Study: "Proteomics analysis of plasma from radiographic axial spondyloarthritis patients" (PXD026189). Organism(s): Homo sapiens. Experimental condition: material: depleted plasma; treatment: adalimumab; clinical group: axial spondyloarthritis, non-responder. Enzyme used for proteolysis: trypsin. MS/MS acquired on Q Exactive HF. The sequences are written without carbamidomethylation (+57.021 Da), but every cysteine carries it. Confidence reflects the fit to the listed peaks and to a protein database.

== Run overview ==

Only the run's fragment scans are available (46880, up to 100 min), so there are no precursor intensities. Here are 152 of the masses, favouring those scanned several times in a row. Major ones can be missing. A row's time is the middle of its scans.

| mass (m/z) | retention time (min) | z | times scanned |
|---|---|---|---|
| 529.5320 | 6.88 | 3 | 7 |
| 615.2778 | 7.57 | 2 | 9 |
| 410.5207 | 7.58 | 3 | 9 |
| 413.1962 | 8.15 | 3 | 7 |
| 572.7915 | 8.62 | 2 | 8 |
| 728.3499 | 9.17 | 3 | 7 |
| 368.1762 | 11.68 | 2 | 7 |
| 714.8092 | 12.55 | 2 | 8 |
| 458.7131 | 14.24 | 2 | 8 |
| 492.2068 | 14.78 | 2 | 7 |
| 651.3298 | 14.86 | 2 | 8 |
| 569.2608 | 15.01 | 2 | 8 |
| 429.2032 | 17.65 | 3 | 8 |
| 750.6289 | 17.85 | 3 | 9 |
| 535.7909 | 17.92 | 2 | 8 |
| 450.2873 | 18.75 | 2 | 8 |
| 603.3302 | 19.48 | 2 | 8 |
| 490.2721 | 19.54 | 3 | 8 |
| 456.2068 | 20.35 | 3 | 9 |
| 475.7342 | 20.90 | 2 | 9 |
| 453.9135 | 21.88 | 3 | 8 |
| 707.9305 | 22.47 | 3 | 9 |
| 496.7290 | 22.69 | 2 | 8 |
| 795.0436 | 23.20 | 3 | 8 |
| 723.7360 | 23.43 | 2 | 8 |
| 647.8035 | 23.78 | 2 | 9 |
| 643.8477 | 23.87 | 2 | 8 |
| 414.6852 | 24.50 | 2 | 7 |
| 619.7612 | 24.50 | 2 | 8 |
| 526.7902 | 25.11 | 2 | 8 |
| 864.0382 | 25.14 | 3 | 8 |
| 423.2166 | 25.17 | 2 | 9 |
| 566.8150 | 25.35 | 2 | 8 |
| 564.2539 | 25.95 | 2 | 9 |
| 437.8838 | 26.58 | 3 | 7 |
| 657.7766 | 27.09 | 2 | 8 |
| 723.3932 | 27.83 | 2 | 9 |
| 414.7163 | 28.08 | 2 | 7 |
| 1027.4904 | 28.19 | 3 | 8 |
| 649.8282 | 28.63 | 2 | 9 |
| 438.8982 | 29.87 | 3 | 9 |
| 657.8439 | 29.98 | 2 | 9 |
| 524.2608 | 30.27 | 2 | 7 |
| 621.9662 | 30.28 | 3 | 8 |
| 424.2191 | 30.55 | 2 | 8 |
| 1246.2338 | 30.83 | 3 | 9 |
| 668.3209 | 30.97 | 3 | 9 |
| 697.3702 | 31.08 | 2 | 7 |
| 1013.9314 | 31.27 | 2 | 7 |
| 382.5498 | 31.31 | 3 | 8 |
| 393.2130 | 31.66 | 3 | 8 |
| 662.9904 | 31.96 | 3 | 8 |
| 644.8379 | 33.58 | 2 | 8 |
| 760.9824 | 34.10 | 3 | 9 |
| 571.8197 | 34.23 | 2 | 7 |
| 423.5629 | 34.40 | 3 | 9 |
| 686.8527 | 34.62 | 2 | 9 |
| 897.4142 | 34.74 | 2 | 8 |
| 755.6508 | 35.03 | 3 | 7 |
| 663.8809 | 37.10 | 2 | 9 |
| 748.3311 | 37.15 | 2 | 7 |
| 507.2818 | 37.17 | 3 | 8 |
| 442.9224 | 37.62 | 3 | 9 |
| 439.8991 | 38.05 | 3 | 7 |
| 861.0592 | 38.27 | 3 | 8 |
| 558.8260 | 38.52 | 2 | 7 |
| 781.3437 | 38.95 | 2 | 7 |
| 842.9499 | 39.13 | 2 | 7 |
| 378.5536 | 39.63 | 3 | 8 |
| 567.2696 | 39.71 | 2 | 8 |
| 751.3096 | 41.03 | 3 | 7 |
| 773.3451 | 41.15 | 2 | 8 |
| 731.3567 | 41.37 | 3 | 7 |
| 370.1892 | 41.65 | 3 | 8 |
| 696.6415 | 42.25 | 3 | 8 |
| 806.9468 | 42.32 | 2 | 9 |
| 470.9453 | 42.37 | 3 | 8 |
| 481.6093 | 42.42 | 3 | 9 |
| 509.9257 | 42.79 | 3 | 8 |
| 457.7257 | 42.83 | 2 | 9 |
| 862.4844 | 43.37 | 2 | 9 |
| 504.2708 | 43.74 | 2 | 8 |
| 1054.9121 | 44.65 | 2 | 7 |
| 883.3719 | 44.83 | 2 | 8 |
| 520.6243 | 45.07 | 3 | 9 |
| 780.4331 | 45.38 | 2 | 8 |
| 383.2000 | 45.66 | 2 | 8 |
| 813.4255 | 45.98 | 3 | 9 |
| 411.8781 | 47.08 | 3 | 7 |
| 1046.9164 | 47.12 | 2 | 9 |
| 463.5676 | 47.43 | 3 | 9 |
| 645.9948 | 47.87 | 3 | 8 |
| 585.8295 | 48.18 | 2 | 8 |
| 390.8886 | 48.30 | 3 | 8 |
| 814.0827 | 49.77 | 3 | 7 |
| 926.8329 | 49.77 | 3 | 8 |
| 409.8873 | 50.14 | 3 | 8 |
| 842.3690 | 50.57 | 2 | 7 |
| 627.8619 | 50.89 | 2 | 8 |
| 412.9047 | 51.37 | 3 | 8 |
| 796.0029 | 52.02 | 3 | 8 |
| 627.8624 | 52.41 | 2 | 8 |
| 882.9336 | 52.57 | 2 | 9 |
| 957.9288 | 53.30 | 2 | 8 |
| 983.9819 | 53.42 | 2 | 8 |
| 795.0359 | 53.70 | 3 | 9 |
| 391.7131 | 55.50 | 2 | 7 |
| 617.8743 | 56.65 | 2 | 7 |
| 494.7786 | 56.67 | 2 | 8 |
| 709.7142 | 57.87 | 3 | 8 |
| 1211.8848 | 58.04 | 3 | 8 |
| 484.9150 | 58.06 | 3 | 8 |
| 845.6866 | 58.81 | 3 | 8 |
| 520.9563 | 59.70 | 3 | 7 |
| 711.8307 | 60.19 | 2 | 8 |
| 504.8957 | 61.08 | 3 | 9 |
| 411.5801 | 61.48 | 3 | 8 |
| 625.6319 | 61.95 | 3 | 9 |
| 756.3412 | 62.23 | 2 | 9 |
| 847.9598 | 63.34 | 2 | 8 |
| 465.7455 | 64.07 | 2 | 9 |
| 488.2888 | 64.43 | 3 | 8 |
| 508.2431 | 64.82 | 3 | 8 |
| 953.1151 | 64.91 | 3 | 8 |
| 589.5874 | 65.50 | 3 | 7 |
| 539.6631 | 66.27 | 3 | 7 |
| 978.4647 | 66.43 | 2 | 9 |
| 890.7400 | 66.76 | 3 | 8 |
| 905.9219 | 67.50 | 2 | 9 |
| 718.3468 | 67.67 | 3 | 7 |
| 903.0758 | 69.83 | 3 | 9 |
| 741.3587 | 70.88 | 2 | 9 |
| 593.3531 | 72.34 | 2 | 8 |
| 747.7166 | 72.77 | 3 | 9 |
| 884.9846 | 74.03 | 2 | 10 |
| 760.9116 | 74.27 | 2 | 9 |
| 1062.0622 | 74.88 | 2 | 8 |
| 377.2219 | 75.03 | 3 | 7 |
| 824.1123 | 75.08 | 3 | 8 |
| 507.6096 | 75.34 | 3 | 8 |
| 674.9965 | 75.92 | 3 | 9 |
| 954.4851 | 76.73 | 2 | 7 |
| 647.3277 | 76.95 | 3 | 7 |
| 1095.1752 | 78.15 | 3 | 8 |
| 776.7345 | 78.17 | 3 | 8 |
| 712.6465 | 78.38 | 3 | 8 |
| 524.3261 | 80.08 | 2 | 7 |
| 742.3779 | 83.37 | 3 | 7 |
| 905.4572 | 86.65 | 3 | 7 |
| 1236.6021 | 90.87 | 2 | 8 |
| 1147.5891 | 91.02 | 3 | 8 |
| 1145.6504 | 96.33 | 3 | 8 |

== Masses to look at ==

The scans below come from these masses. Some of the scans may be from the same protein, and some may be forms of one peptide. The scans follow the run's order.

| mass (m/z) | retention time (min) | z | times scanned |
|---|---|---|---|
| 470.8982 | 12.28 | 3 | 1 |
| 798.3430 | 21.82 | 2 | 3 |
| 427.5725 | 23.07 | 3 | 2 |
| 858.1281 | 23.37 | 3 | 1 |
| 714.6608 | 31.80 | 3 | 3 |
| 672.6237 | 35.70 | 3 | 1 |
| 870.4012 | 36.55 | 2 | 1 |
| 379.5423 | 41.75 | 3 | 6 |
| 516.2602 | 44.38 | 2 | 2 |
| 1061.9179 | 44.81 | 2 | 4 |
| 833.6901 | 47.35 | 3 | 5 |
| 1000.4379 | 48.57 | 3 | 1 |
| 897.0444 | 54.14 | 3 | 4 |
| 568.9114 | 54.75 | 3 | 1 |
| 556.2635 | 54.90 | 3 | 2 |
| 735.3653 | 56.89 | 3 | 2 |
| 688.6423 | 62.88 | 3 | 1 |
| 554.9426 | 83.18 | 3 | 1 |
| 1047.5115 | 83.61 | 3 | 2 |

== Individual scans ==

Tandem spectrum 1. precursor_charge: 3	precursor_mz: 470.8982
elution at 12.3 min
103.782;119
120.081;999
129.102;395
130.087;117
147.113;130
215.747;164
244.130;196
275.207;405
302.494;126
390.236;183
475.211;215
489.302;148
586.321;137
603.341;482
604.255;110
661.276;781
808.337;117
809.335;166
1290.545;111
Peaks accounted for: 120.081 is imm. F; 661.276 is b_6; 603.341 is y_5; 275.207 is y_2; 129.102 is y_1-H2O; 475.211 is b_4; 244.130 is int DK; 390.236 is y_3; 489.302 is y_4; 586.321 is y_5-NH3; 147.113 is y_1; 130.087 is y_1-NH3; 808.337 is b_7; 604.255 is b_5
Call: GRCTEGFNVDKK
P(correct): 99%

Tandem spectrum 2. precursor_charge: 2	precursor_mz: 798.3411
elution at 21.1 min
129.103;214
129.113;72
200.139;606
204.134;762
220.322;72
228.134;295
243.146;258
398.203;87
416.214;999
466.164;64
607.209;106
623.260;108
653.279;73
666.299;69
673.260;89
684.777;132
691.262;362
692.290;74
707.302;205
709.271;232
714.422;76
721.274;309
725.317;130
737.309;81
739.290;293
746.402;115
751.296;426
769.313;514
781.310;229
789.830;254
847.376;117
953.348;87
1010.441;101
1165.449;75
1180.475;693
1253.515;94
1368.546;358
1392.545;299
Peaks accounted for: 416.214 is y_4; 204.134 is y_2; 1180.475 is b_9; 200.139 is a_2; 1368.546 is y_11; 1392.545 is b_11; 228.134 is b_2; 789.830 is prec-NH3 2+; 129.103 is y_1-H2O; 684.777 is y_11 2+; 847.376 is y_7; 1010.441 is y_8; 1253.515 is y_10; 398.203 is y_4-H2O; 129.113 is imm. R
Call: NLDENYCRN[+0.9840]PDGK
P(correct): 99%

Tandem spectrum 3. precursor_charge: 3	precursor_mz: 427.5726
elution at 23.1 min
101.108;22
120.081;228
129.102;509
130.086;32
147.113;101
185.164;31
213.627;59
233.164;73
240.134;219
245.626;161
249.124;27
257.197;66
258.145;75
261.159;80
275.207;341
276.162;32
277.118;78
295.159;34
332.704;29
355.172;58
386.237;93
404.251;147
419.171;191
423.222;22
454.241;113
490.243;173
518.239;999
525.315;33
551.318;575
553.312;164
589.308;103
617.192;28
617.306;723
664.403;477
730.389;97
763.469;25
Peaks accounted for: 518.239 is b_4; 617.306 is b_5; 551.318 is y_4; 129.102 is y_1-H2O; 664.403 is y_5; 275.207 is y_2; 120.081 is imm. F; 240.134 is int EK-H2O; 419.171 is b_3; 490.243 is a_4; 553.312 is b_5-CH4SO; 404.251 is y_3; 454.241 is b_4-CH4SO; 589.308 is a_5; 147.113 is y_1; 730.389 is b_6; 386.237 is y_3-H2O; 261.159 is int LF; 277.118 is int FE; 258.145 is int EK; 233.164 is int LF-CO; 257.197 is y_2-H2O; 355.172 is b_3-CH4SO; 130.086 is y_1-NH3; 276.162 is y_4 2+; 332.704 is y_5 2+; 249.124 is int FE-CO; 763.469 is y_6; 101.108 is imm. K
Call: M[+15.9949]RDVVLFEKK
P(correct): 99%

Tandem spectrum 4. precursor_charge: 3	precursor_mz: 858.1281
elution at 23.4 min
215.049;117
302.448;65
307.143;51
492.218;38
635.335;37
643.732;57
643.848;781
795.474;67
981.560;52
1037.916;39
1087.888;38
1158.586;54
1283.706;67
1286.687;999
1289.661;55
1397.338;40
Peaks accounted for: nothing assigned
Call: unknown

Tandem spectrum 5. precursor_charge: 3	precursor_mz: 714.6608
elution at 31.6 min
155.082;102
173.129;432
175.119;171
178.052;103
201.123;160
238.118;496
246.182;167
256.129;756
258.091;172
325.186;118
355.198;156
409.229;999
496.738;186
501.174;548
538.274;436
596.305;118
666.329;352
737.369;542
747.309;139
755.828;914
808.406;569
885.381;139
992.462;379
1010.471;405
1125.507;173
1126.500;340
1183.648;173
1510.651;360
Peaks accounted for: 409.229 is y_3; 755.828 is y_12 2+; 256.129 is b_3-H2O; 808.406 is y_7; 501.174 is int PCQD; 737.369 is y_6; 538.274 is y_4; 173.129 is int TV-CO; 1010.471 is y_8; 992.462 is y_8-H2O; 1510.651 is y_12; 666.329 is y_5; 496.738 is y_8-H2O 2+; 1125.507 is y_9; 258.091 is int PC; 175.119 is y_1; 201.123 is int TV; 355.198 is b_4-H2O; 747.309 is y_12-NH3 2+; 885.381 is y_15 2+; 155.082 is b_2-H2O
Call: ATTVTGTPCQDW[+15.9949]AAQEPHR
P(correct): 90%

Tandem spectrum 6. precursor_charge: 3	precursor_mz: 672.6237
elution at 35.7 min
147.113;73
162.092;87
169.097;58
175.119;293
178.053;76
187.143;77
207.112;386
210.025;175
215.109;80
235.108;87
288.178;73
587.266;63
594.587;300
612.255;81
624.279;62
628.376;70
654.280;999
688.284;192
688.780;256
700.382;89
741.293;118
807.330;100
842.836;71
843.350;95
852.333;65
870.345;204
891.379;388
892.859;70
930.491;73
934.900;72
Peaks accounted for: 891.379 is y_15 2+; 207.112 is a_2; 594.587 is y_15 3+; 175.119 is y_1; 688.780 is y_11 2+ 13C; 870.345 is y_6; 688.284 is y_11 2+; 741.293 is y_5; 807.330 is y_13 2+; 235.108 is b_2; 612.255 is y_4; 934.900 is y_16 2+; 852.333 is y_6-H2O; 169.097 is int PA
Call: FSPATHPSEGLEENYCR with a sodium ion in place of a proton (+21.982 Da) (unlocalised)
P(correct): 90%

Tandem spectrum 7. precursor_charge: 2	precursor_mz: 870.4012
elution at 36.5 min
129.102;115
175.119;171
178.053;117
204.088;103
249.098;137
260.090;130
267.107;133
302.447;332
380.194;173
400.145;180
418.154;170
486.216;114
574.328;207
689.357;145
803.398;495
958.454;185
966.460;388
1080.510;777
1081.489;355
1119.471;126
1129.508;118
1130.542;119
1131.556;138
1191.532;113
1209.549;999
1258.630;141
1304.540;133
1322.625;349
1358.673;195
Peaks accounted for: 1209.549 is y_10; 1080.510 is y_9; 803.398 is y_7; 966.460 is y_8; 1322.625 is y_11; 574.328 is y_5; 400.145 is b_5-H2O; 175.119 is y_1; 418.154 is b_5; 689.357 is y_6; 1191.532 is y_10-H2O
Call: TGSGDIENYNDATQVR
P(correct): 90%

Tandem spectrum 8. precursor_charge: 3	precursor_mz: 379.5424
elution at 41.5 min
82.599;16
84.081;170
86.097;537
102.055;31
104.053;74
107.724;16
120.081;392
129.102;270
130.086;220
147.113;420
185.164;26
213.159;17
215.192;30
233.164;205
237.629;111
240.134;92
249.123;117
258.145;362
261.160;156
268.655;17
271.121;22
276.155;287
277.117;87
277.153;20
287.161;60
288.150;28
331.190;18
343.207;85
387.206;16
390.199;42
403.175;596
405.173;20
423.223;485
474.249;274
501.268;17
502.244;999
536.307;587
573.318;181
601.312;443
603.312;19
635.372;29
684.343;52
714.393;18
Peaks accounted for: 502.244 is b_4; 403.175 is b_3; 536.307 is y_4; 86.097 is imm. L/I; 423.223 is y_3; 601.312 is b_5; 147.113 is y_1; 120.081 is imm. F; 258.145 is y_2-H2O; 276.155 is y_2; 474.249 is a_4; 129.102 is y_1-H2O; 130.086 is y_1-NH3; 233.164 is int LF-CO; 573.318 is a_5; 84.081 is imm. K-NH3; 261.160 is int LF; 249.123 is int FE-CO; 277.117 is int FE; 104.053 is imm. M; 390.199 is int LFE; 102.055 is imm. E; 635.372 is y_5; 288.150 is b_2; 185.164 is int VL-CO; 271.121 is b_2-NH3; 714.393 is b_6; 213.159 is int VL; 268.655 is y_4 2+
Call: MRDVVLFEK
P(correct): 99%

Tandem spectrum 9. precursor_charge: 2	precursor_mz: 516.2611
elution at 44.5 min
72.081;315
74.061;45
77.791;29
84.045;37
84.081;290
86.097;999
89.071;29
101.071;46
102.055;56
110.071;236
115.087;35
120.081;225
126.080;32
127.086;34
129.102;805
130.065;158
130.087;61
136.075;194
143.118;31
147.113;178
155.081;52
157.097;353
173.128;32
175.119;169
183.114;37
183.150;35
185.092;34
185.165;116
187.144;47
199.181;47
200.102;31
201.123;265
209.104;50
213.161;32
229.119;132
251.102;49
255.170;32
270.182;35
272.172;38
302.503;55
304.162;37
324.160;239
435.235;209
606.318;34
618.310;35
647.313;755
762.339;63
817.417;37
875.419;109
Peaks accounted for: 86.097 is imm. L/I; 129.102 is a_2; 647.313 is y_5; 157.097 is b_2; 72.081 is imm. V; 201.123 is int LD-CO; 324.160 is y_5 2+; 435.235 is y_3; 136.075 is imm. Y; 175.119 is y_1; 229.119 is int LD; 185.165 is int VL-CO; 875.419 is y_7; 762.339 is y_6; 272.172 is y_2; 270.182 is b_3; 213.161 is int VL
Call: GVLDPDYPR
P(correct): 99%

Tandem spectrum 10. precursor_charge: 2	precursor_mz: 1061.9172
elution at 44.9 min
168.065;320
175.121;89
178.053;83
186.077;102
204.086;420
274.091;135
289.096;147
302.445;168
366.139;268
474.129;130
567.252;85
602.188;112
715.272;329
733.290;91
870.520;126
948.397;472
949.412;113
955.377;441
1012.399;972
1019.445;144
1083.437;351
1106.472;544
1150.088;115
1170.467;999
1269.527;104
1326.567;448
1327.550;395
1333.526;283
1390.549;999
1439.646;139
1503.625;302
Peaks accounted for: 1170.467 is y_11; 1390.549 is y_13; 1012.399 is y_9; 1106.472 is y_11-CH4SO; 948.397 is y_9-CH4SO; 955.377 is y_8; 1083.437 is y_10; 715.272 is b_6-H2O; 1503.625 is y_14; 1333.526 is y_12; 289.096 is int CQ; 1439.646 is y_14-CH4SO; 474.129 is b_4-H2O; 602.188 is b_5-H2O; 1269.527 is y_12-CH4SO; 733.290 is b_6; 175.121 is y_1; 567.252 is y_5
Call: EDSCQLGYSAGPCMGM[+15.9949]TSR
P(correct): 85%
Alternatives: EDSCQLGYSAGPCM[+15.9949]GMTSR (prob. 15%)
Too few site-determining ions to place the modification firmly.

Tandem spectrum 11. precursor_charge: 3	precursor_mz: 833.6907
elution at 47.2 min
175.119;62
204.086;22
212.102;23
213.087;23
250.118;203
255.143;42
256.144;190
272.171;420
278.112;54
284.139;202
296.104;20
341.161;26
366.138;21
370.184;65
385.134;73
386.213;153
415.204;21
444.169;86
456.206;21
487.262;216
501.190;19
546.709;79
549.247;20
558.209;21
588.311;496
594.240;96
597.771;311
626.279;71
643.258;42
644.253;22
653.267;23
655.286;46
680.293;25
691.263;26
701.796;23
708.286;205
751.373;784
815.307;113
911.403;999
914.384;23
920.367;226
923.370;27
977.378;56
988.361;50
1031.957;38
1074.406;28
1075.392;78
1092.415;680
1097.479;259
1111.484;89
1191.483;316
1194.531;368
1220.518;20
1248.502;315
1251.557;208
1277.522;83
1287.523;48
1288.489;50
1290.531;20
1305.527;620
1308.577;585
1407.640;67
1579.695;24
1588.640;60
Peaks accounted for: 911.403 is y_7; 751.373 is y_6; 1092.415 is b_9; 1305.527 is b_12; 1308.577 is y_11; 588.311 is y_5; 272.171 is y_2; 1194.531 is y_9; 1191.483 is b_10; 1248.502 is b_11; 597.771 is y_9 2+; 1097.479 is y_8; 920.367 is b_7; 487.262 is y_4; 1251.557 is y_10; 708.286 is b_5; 250.118 is a_2; 284.139 is int PW; 256.144 is int PW-CO; 386.213 is y_3; 594.240 is b_4; 1111.484 is y_19 2+; 444.169 is int PWC; 546.709 is b_9 2+; 1075.392 is b_9-NH3; 385.134 is int PDGD; 626.279 is y_10 2+; 1407.640 is y_12; 175.119 is y_1; 1588.640 is b_14; 977.378 is b_8; 278.112 is b_2; 1288.489 is b_12-NH3; 1287.523 is b_12-H2O; 255.143 is y_2-NH3; 1074.406 is b_9-H2O; 691.263 is b_5-NH3; 341.161 is int GPW; 680.293 is a_5; 1579.695 is y_14; 653.267 is b_12 2+; 213.087 is int PD; 701.796 is b_13 2+; 212.102 is int NP; 644.253 is b_12-H2O 2+; 456.206 is y_7 2+; 549.247 is y_8 2+; 501.190 is int GPWC
Call: NYCRNPDGDVGGPWCYTTNPR
P(correct): 99%

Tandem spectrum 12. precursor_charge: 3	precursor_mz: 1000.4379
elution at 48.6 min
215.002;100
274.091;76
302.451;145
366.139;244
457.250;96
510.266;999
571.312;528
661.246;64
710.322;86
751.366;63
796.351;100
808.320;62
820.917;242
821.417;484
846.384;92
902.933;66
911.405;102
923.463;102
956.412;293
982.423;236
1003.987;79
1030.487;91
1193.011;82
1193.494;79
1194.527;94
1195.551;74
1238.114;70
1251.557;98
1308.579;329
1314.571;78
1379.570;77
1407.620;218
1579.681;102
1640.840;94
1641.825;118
Peaks accounted for: 1308.579 is y_11; 1407.620 is y_12; 911.405 is y_7; 1579.681 is y_14; 1251.557 is y_10; 1194.527 is y_9; 846.384 is b_15 2+; 1193.494 is y_20 2+; 1379.570 is y_23 2+; 751.366 is y_6
Call: AGLEKN[+0.9840]YCRN[+0.9840]PDGDVGGPWCYTTNPR
P(correct): 35%
Alternatives: AGLEKNYCRN[+0.9840]PDGDVGGPWCYTTNPR at M+1 (prob. 35%); AGLEKN[+0.9840]YCRNPDGDVGGPWCYTTNPR at M+1 (prob. 15%); something else (prob. 15%)
The extra dalton could be deamidation or an isotope peak.

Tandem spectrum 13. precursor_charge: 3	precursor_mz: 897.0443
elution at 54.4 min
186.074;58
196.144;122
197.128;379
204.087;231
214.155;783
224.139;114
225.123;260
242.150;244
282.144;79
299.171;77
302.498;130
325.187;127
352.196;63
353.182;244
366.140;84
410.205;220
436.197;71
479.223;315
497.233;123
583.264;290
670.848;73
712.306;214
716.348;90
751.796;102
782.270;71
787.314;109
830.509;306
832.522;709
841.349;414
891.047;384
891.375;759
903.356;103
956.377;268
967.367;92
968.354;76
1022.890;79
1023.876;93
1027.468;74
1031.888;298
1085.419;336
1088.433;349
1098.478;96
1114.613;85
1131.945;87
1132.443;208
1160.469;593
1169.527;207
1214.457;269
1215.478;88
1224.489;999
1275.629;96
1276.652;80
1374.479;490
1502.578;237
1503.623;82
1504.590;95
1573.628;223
Peaks accounted for: 1224.489 is y_21 2+; 214.155 is a_2; 891.375 is prec-H2O 3+ 13C; 1160.469 is y_19 2+; 1374.479 is y_10; 841.349 is y_6; 891.047 is prec-H2O 3+; 1088.433 is y_17 2+; 1085.419 is y_8; 1031.888 is y_16 2+; 583.264 is y_4; 1214.457 is y_9; 956.377 is y_7; 225.123 is b_2-NH3; 242.150 is b_2; 353.182 is b_4-NH3; 1502.578 is y_11; 1573.628 is y_12; 410.205 is b_5-NH3; 712.306 is y_5; 1132.443 is y_18 2+ 13C; 1169.527 is b_12-H2O; 497.233 is b_6-NH3; 224.139 is b_2-H2O; 787.314 is y_12 2+; 751.796 is y_11 2+; 1098.478 is b_11-H2O; 967.367 is y_15 2+; 1215.478 is y_21-H2O 2+; 1131.945 is y_18 2+; 1022.890 is y_16-H2O 2+; 282.144 is b_3-NH3; 299.171 is b_3; 436.197 is y_3; 352.196 is b_4-H2O
Call: QLGAGSIEECAAKCEEDEEFTCR
P(correct): 99%

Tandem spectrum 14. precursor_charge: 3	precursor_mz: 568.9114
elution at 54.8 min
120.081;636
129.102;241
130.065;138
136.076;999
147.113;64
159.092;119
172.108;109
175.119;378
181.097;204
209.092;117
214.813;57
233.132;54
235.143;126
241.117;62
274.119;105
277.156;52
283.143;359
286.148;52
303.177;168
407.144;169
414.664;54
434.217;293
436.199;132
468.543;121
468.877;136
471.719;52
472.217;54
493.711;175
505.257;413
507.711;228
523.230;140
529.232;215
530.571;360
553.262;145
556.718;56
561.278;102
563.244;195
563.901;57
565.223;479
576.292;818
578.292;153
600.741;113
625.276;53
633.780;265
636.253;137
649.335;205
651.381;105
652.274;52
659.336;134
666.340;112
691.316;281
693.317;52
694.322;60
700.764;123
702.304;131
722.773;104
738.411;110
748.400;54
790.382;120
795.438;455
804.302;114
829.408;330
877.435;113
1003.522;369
Peaks accounted for: nothing assigned
Call: unknown

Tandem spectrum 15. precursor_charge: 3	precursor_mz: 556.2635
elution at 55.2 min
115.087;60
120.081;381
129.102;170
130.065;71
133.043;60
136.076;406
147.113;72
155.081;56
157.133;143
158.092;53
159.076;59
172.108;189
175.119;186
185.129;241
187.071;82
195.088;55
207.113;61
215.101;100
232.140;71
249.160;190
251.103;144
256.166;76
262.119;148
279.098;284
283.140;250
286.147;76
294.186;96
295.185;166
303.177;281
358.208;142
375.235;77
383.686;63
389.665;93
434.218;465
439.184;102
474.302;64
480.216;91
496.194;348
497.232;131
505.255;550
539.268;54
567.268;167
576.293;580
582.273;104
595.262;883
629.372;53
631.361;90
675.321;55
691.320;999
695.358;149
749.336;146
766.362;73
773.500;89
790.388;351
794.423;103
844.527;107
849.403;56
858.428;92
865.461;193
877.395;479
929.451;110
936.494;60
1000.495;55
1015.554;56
Peaks accounted for: 691.320 is y_7; 595.262 is b_5; 576.293 is y_6; 505.255 is y_5; 877.395 is b_8; 434.218 is y_4; 790.388 is y_8; 496.194 is b_4; 303.177 is y_3; 283.140 is int PGQ; 175.119 is y_1; 567.268 is a_5; 749.336 is b_7; 497.232 is int PGQVD; 215.101 is int VD; 187.071 is int DA; 232.140 is y_2; 159.076 is int DA-CO; 155.081 is int PG; 849.403 is a_8; 195.088 is int HG; 158.092 is y_1-NH3
Call: DWHGVPGQVDAAMAGR
P(correct): 99%

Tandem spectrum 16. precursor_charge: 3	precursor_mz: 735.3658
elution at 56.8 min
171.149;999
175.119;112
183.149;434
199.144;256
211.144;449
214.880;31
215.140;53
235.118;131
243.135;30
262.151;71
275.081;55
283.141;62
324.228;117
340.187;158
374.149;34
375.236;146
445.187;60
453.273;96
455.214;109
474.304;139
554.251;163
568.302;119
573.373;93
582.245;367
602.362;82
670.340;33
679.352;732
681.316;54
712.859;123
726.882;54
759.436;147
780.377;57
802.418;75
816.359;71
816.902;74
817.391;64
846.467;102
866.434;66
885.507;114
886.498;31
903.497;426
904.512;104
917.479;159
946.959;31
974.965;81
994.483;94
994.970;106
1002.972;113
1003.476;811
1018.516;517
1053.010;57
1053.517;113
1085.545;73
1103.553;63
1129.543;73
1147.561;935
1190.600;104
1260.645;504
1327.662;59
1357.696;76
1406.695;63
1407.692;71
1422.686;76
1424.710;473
Peaks accounted for: 171.149 is a_2; 1003.476 is y_17 2+; 1424.710 is y_11; 199.144 is b_2; 917.479 is y_7; 375.236 is y_3; 474.304 is y_4; 712.859 is y_11 2+; 1053.517 is y_18 2+ 13C; 175.119 is y_1; 455.214 is b_5-H2O; 994.970 is y_17-NH3 2+; 1190.600 is y_9; 994.483 is y_17-H2O 2+; 602.362 is y_5; 974.965 is y_16 2+; 802.418 is y_6-H2O; 816.902 is y_13 2+; 1085.545 is y_8-H2O; 1407.692 is y_11-NH3; 866.434 is y_14 2+; 1406.695 is y_11-H2O; 1103.553 is y_8; 1327.662 is y_10; 1053.010 is y_18 2+; 780.377 is b_8; 275.081 is int GGC; 374.149 is int VGGC
Call: VVGGCVAHPHSWPW[+31.9898]QVSLR
P(correct): 85%
Alternatives: something else (prob. 15%)

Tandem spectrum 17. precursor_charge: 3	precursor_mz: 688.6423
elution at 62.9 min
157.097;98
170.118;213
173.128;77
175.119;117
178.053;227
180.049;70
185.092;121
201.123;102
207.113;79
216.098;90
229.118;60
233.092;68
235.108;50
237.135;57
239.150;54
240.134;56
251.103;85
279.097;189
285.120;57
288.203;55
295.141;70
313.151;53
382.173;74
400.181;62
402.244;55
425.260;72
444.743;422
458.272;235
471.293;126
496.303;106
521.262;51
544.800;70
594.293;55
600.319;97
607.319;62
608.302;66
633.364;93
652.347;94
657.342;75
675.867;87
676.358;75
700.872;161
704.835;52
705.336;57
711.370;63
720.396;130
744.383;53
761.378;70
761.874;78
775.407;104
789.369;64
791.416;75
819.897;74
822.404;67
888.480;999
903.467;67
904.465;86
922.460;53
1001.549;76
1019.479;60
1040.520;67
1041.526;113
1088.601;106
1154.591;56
Peaks accounted for: 458.272 is y_4; 185.092 is a_2; 175.119 is y_1; 775.407 is y_7; 904.465 is y_8-H2O; 922.460 is y_8
Call: N[+0.9840]PDADKGPWCFTTDPSVR
P(correct): 50%
Alternatives: something else (prob. 50%)

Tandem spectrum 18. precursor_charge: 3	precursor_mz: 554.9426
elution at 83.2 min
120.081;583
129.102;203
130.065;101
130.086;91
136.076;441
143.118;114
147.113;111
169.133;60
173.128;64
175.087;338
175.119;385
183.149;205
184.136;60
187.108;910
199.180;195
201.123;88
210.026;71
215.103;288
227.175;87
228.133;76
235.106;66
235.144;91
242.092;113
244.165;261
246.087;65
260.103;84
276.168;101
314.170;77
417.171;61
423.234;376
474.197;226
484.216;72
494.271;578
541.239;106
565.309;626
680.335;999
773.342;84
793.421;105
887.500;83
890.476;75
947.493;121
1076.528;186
Peaks accounted for: 680.335 is y_6; 187.108 is a_2; 565.309 is y_5; 120.081 is imm. F; 494.271 is y_4; 175.119 is y_1; 423.234 is y_3; 215.103 is b_2; 474.197 is b_4; 1076.528 is y_10; 947.493 is y_9; 793.421 is y_7; 276.168 is y_2; 773.342 is b_7; 260.103 is int W[+15.9949]G; 890.476 is y_8; 417.171 is b_3
Call: DVW[+15.9949]GIEGPIDAAFTR
P(correct): 90%

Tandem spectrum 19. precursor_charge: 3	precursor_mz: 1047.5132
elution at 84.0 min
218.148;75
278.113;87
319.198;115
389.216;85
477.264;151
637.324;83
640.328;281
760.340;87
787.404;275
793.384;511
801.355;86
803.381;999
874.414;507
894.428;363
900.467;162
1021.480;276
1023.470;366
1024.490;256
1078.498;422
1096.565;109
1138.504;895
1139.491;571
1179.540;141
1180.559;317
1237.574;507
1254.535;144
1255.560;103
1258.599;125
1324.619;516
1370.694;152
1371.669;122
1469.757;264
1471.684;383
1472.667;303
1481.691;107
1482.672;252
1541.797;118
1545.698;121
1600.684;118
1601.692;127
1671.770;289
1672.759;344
Peaks accounted for: 1138.504 is y_11; 1324.619 is y_13; 793.384 is y_8; 1237.574 is y_12; 1471.684 is y_14; 1023.470 is y_10; 894.428 is y_9; 1672.759 is y_16 13C; 1671.770 is y_16; 640.328 is b_6; 787.404 is b_7; 1469.757 is b_13; 900.467 is b_8; 1370.694 is b_12; 477.264 is y_5; 1601.692 is y_15 13C; 1258.599 is b_23-NH3 2+; 1600.684 is y_15; 319.198 is y_3; 389.216 is int FLQ; 218.148 is y_2
Call: KDPEGLFLQDNIVAEFSVDETGQMSATAK
P(correct): 99%

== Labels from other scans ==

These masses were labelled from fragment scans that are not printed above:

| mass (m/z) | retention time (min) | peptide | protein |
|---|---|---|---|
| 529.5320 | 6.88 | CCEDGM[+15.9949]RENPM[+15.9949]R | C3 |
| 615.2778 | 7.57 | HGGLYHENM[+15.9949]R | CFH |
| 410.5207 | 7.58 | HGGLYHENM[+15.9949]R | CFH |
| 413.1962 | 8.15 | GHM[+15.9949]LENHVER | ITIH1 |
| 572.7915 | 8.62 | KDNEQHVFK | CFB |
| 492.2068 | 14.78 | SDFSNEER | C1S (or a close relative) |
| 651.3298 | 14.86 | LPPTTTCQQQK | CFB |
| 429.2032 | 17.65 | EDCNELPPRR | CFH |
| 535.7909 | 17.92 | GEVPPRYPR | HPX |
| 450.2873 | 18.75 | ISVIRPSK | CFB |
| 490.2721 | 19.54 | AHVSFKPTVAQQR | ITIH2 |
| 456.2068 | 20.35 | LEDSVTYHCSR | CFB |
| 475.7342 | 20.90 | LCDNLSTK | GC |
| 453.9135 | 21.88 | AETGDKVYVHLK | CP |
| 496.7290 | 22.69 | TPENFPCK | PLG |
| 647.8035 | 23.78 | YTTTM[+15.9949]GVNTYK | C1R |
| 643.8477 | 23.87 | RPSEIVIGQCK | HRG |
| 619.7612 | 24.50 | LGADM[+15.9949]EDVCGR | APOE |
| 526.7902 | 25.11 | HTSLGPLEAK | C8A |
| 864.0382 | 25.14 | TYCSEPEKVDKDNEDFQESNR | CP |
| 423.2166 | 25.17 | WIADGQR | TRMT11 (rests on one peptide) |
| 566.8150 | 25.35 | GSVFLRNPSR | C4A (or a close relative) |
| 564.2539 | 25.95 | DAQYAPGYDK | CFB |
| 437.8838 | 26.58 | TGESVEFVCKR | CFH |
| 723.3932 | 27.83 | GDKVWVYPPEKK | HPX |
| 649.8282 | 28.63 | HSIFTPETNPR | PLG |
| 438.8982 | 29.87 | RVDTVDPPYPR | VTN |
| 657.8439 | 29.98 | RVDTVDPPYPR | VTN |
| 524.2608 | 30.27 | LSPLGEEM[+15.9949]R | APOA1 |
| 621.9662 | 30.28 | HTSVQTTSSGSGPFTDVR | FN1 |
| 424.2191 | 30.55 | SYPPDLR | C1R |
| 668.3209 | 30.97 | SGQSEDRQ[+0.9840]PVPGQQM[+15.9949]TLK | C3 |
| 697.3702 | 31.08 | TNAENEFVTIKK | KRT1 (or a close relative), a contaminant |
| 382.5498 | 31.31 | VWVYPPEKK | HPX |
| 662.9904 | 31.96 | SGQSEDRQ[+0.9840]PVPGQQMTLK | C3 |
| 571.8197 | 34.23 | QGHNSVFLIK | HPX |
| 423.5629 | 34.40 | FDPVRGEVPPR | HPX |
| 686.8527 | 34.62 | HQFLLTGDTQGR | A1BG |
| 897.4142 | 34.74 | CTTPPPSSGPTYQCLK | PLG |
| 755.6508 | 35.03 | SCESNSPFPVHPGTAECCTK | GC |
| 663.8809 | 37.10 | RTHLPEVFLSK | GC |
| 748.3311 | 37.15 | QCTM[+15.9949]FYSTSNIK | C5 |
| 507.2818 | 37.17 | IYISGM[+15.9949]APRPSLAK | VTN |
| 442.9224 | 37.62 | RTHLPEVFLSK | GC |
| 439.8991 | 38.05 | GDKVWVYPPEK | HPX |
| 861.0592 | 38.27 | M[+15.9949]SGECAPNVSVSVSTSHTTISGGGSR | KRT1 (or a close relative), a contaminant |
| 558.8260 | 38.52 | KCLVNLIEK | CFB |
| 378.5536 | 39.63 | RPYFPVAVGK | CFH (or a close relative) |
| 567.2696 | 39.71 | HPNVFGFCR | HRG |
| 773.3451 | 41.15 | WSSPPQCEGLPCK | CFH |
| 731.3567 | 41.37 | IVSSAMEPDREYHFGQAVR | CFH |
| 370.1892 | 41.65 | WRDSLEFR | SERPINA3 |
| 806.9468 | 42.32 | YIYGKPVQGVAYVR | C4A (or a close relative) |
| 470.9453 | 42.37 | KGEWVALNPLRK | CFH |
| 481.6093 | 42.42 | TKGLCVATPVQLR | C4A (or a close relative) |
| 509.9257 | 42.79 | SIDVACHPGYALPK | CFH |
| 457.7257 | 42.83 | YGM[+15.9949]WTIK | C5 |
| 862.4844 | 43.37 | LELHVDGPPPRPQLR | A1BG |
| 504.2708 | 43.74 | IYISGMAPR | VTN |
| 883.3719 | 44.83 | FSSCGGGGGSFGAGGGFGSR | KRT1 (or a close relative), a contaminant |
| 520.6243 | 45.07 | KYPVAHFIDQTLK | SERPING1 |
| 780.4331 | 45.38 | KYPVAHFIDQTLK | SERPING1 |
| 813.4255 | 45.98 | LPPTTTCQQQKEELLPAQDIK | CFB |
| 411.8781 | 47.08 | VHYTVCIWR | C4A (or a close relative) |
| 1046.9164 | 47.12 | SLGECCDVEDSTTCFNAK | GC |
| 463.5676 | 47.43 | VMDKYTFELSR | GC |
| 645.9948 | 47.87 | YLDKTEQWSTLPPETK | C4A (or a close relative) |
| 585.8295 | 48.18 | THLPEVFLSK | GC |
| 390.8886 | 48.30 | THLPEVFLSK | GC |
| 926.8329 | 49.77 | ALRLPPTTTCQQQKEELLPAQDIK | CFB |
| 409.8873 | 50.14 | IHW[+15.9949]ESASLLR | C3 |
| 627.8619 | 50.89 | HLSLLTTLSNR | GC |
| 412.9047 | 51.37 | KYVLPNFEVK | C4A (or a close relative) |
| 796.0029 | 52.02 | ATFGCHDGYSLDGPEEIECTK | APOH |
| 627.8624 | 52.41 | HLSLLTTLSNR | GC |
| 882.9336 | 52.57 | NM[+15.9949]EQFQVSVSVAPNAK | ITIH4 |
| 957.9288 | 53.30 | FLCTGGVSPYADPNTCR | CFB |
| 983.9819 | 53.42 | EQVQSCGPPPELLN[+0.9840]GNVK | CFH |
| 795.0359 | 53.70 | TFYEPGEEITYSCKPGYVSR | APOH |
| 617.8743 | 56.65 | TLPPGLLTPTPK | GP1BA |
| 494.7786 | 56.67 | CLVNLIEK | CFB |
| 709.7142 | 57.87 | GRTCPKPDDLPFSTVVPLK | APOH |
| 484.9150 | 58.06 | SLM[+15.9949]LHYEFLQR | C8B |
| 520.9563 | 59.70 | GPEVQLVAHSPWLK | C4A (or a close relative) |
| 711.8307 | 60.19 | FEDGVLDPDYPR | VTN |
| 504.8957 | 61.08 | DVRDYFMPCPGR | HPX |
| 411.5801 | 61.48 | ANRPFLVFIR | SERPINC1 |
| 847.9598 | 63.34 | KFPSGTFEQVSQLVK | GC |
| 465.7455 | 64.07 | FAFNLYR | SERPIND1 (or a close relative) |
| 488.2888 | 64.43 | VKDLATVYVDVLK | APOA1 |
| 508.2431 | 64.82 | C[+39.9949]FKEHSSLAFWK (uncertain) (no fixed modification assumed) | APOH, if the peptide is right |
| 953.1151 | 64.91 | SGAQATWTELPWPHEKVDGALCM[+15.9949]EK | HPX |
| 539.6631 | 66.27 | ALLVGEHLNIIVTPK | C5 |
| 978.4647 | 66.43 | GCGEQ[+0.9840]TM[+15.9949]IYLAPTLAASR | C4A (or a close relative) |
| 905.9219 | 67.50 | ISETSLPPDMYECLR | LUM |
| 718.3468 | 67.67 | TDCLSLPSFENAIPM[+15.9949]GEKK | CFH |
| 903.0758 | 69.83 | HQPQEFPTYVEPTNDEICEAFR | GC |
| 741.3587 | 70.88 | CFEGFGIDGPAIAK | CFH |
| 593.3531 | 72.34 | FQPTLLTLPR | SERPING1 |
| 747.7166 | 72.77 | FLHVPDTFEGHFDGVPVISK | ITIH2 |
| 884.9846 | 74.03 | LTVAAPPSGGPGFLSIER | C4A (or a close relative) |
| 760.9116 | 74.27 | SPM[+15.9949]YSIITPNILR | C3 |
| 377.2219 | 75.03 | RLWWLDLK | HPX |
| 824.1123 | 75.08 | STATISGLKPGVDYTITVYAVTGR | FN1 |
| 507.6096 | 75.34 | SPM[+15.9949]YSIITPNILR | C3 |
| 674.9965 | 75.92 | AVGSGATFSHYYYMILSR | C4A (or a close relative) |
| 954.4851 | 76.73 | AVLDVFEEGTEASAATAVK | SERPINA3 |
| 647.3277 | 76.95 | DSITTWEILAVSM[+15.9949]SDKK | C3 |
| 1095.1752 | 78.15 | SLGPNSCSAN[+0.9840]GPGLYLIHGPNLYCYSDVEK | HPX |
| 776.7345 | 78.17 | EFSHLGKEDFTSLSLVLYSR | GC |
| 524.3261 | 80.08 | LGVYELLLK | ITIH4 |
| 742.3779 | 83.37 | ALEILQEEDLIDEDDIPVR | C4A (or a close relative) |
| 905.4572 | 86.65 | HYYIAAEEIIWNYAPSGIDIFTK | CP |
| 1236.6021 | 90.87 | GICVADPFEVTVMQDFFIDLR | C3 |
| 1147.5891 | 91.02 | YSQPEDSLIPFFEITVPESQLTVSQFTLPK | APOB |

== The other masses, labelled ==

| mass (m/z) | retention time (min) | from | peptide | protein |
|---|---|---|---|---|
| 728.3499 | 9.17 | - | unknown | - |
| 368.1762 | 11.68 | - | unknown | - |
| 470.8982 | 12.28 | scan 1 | GRCTEGFNVDKK | VTN |
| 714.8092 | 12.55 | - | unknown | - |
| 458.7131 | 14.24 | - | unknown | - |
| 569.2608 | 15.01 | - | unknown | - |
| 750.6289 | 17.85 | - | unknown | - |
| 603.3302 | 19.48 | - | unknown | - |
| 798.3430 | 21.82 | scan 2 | NLDENYCRN[+0.9840]PDGK | PLG |
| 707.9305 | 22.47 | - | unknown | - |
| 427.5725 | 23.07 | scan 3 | M[+15.9949]RDVVLFEKK | PLG |
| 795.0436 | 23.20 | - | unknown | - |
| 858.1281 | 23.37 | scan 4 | unknown | - |
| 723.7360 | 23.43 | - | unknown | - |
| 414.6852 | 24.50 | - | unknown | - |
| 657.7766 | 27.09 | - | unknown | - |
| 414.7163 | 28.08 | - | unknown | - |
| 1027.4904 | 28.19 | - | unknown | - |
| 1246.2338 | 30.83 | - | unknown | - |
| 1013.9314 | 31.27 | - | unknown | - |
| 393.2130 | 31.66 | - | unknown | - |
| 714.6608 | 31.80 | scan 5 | ATTVTGTPCQDW[+15.9949]AAQEPHR | PLG |
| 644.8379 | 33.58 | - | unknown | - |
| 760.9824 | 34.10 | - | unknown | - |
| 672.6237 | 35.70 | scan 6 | FSPATHPSEGLEENYCR with a sodium ion in place of a proton (+21.982 Da); the site is not settled | PLG |
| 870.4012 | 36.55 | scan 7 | TGSGDIENYNDATQVR | AMY2A (or a close relative) |
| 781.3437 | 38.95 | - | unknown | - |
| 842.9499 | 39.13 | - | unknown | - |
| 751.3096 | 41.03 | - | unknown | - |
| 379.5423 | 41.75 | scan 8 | MRDVVLFEK | PLG (or a close relative) |
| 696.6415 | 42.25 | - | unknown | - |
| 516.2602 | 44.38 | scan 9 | GVLDPDYPR | VTN |
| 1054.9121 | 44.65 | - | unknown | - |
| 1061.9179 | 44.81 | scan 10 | EDSCQLGYSAGPCMGM[+15.9949]TSR (site uncertain) | AMBP |
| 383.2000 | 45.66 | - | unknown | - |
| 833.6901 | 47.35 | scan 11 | NYCRNPDGDVGGPWCYTTNPR | PLG |
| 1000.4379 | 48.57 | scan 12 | AGLEKN[+0.9840]YCRN[+0.9840]PDGDVGGPWCYTTNPR (uncertain) | PLG |
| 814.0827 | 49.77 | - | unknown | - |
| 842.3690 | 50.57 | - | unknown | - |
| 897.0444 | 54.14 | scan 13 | QLGAGSIEECAAKCEEDEEFTCR | PLG |
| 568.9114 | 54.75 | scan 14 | unknown | - |
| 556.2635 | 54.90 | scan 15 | DWHGVPGQVDAAMAGR | VTN |
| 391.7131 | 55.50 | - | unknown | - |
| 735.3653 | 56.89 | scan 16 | VVGGCVAHPHSWPW[+31.9898]QVSLR | PLG |
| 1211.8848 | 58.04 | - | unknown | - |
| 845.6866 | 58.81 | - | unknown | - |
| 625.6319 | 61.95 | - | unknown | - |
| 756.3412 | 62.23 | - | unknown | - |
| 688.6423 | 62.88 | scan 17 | N[+0.9840]PDADKGPWCFTTDPSVR (uncertain) | PLG, if the peptide is right |
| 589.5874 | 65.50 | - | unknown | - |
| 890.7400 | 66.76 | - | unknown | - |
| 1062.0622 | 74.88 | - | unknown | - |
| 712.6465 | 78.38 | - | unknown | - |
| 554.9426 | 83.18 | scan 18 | DVW[+15.9949]GIEGPIDAAFTR | VTN |
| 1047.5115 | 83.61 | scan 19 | KDPEGLFLQDNIVAEFSVDETGQMSATAK | RBP4 |
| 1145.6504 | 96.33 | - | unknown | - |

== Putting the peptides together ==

- Scans 1, 9, 15 and 18: 4 peptides of Vitronectin (VTN, P04004). These scans cover residues 26-37, 198-212, 233-241 and 338-353 of its 478 residues.
- Scans 2, 3, 5, 6, 8, 11, 12, 13 and 16: 9 peptides of Plasminogen (PLG, P00747). These scans cover residues 40-62, 88-97, 137-153, 318-330, 494-512, 524-549 and 581-599 of its 810 residues. 1 of the peptides could also come from a close relative. Scan 17 may belong here too.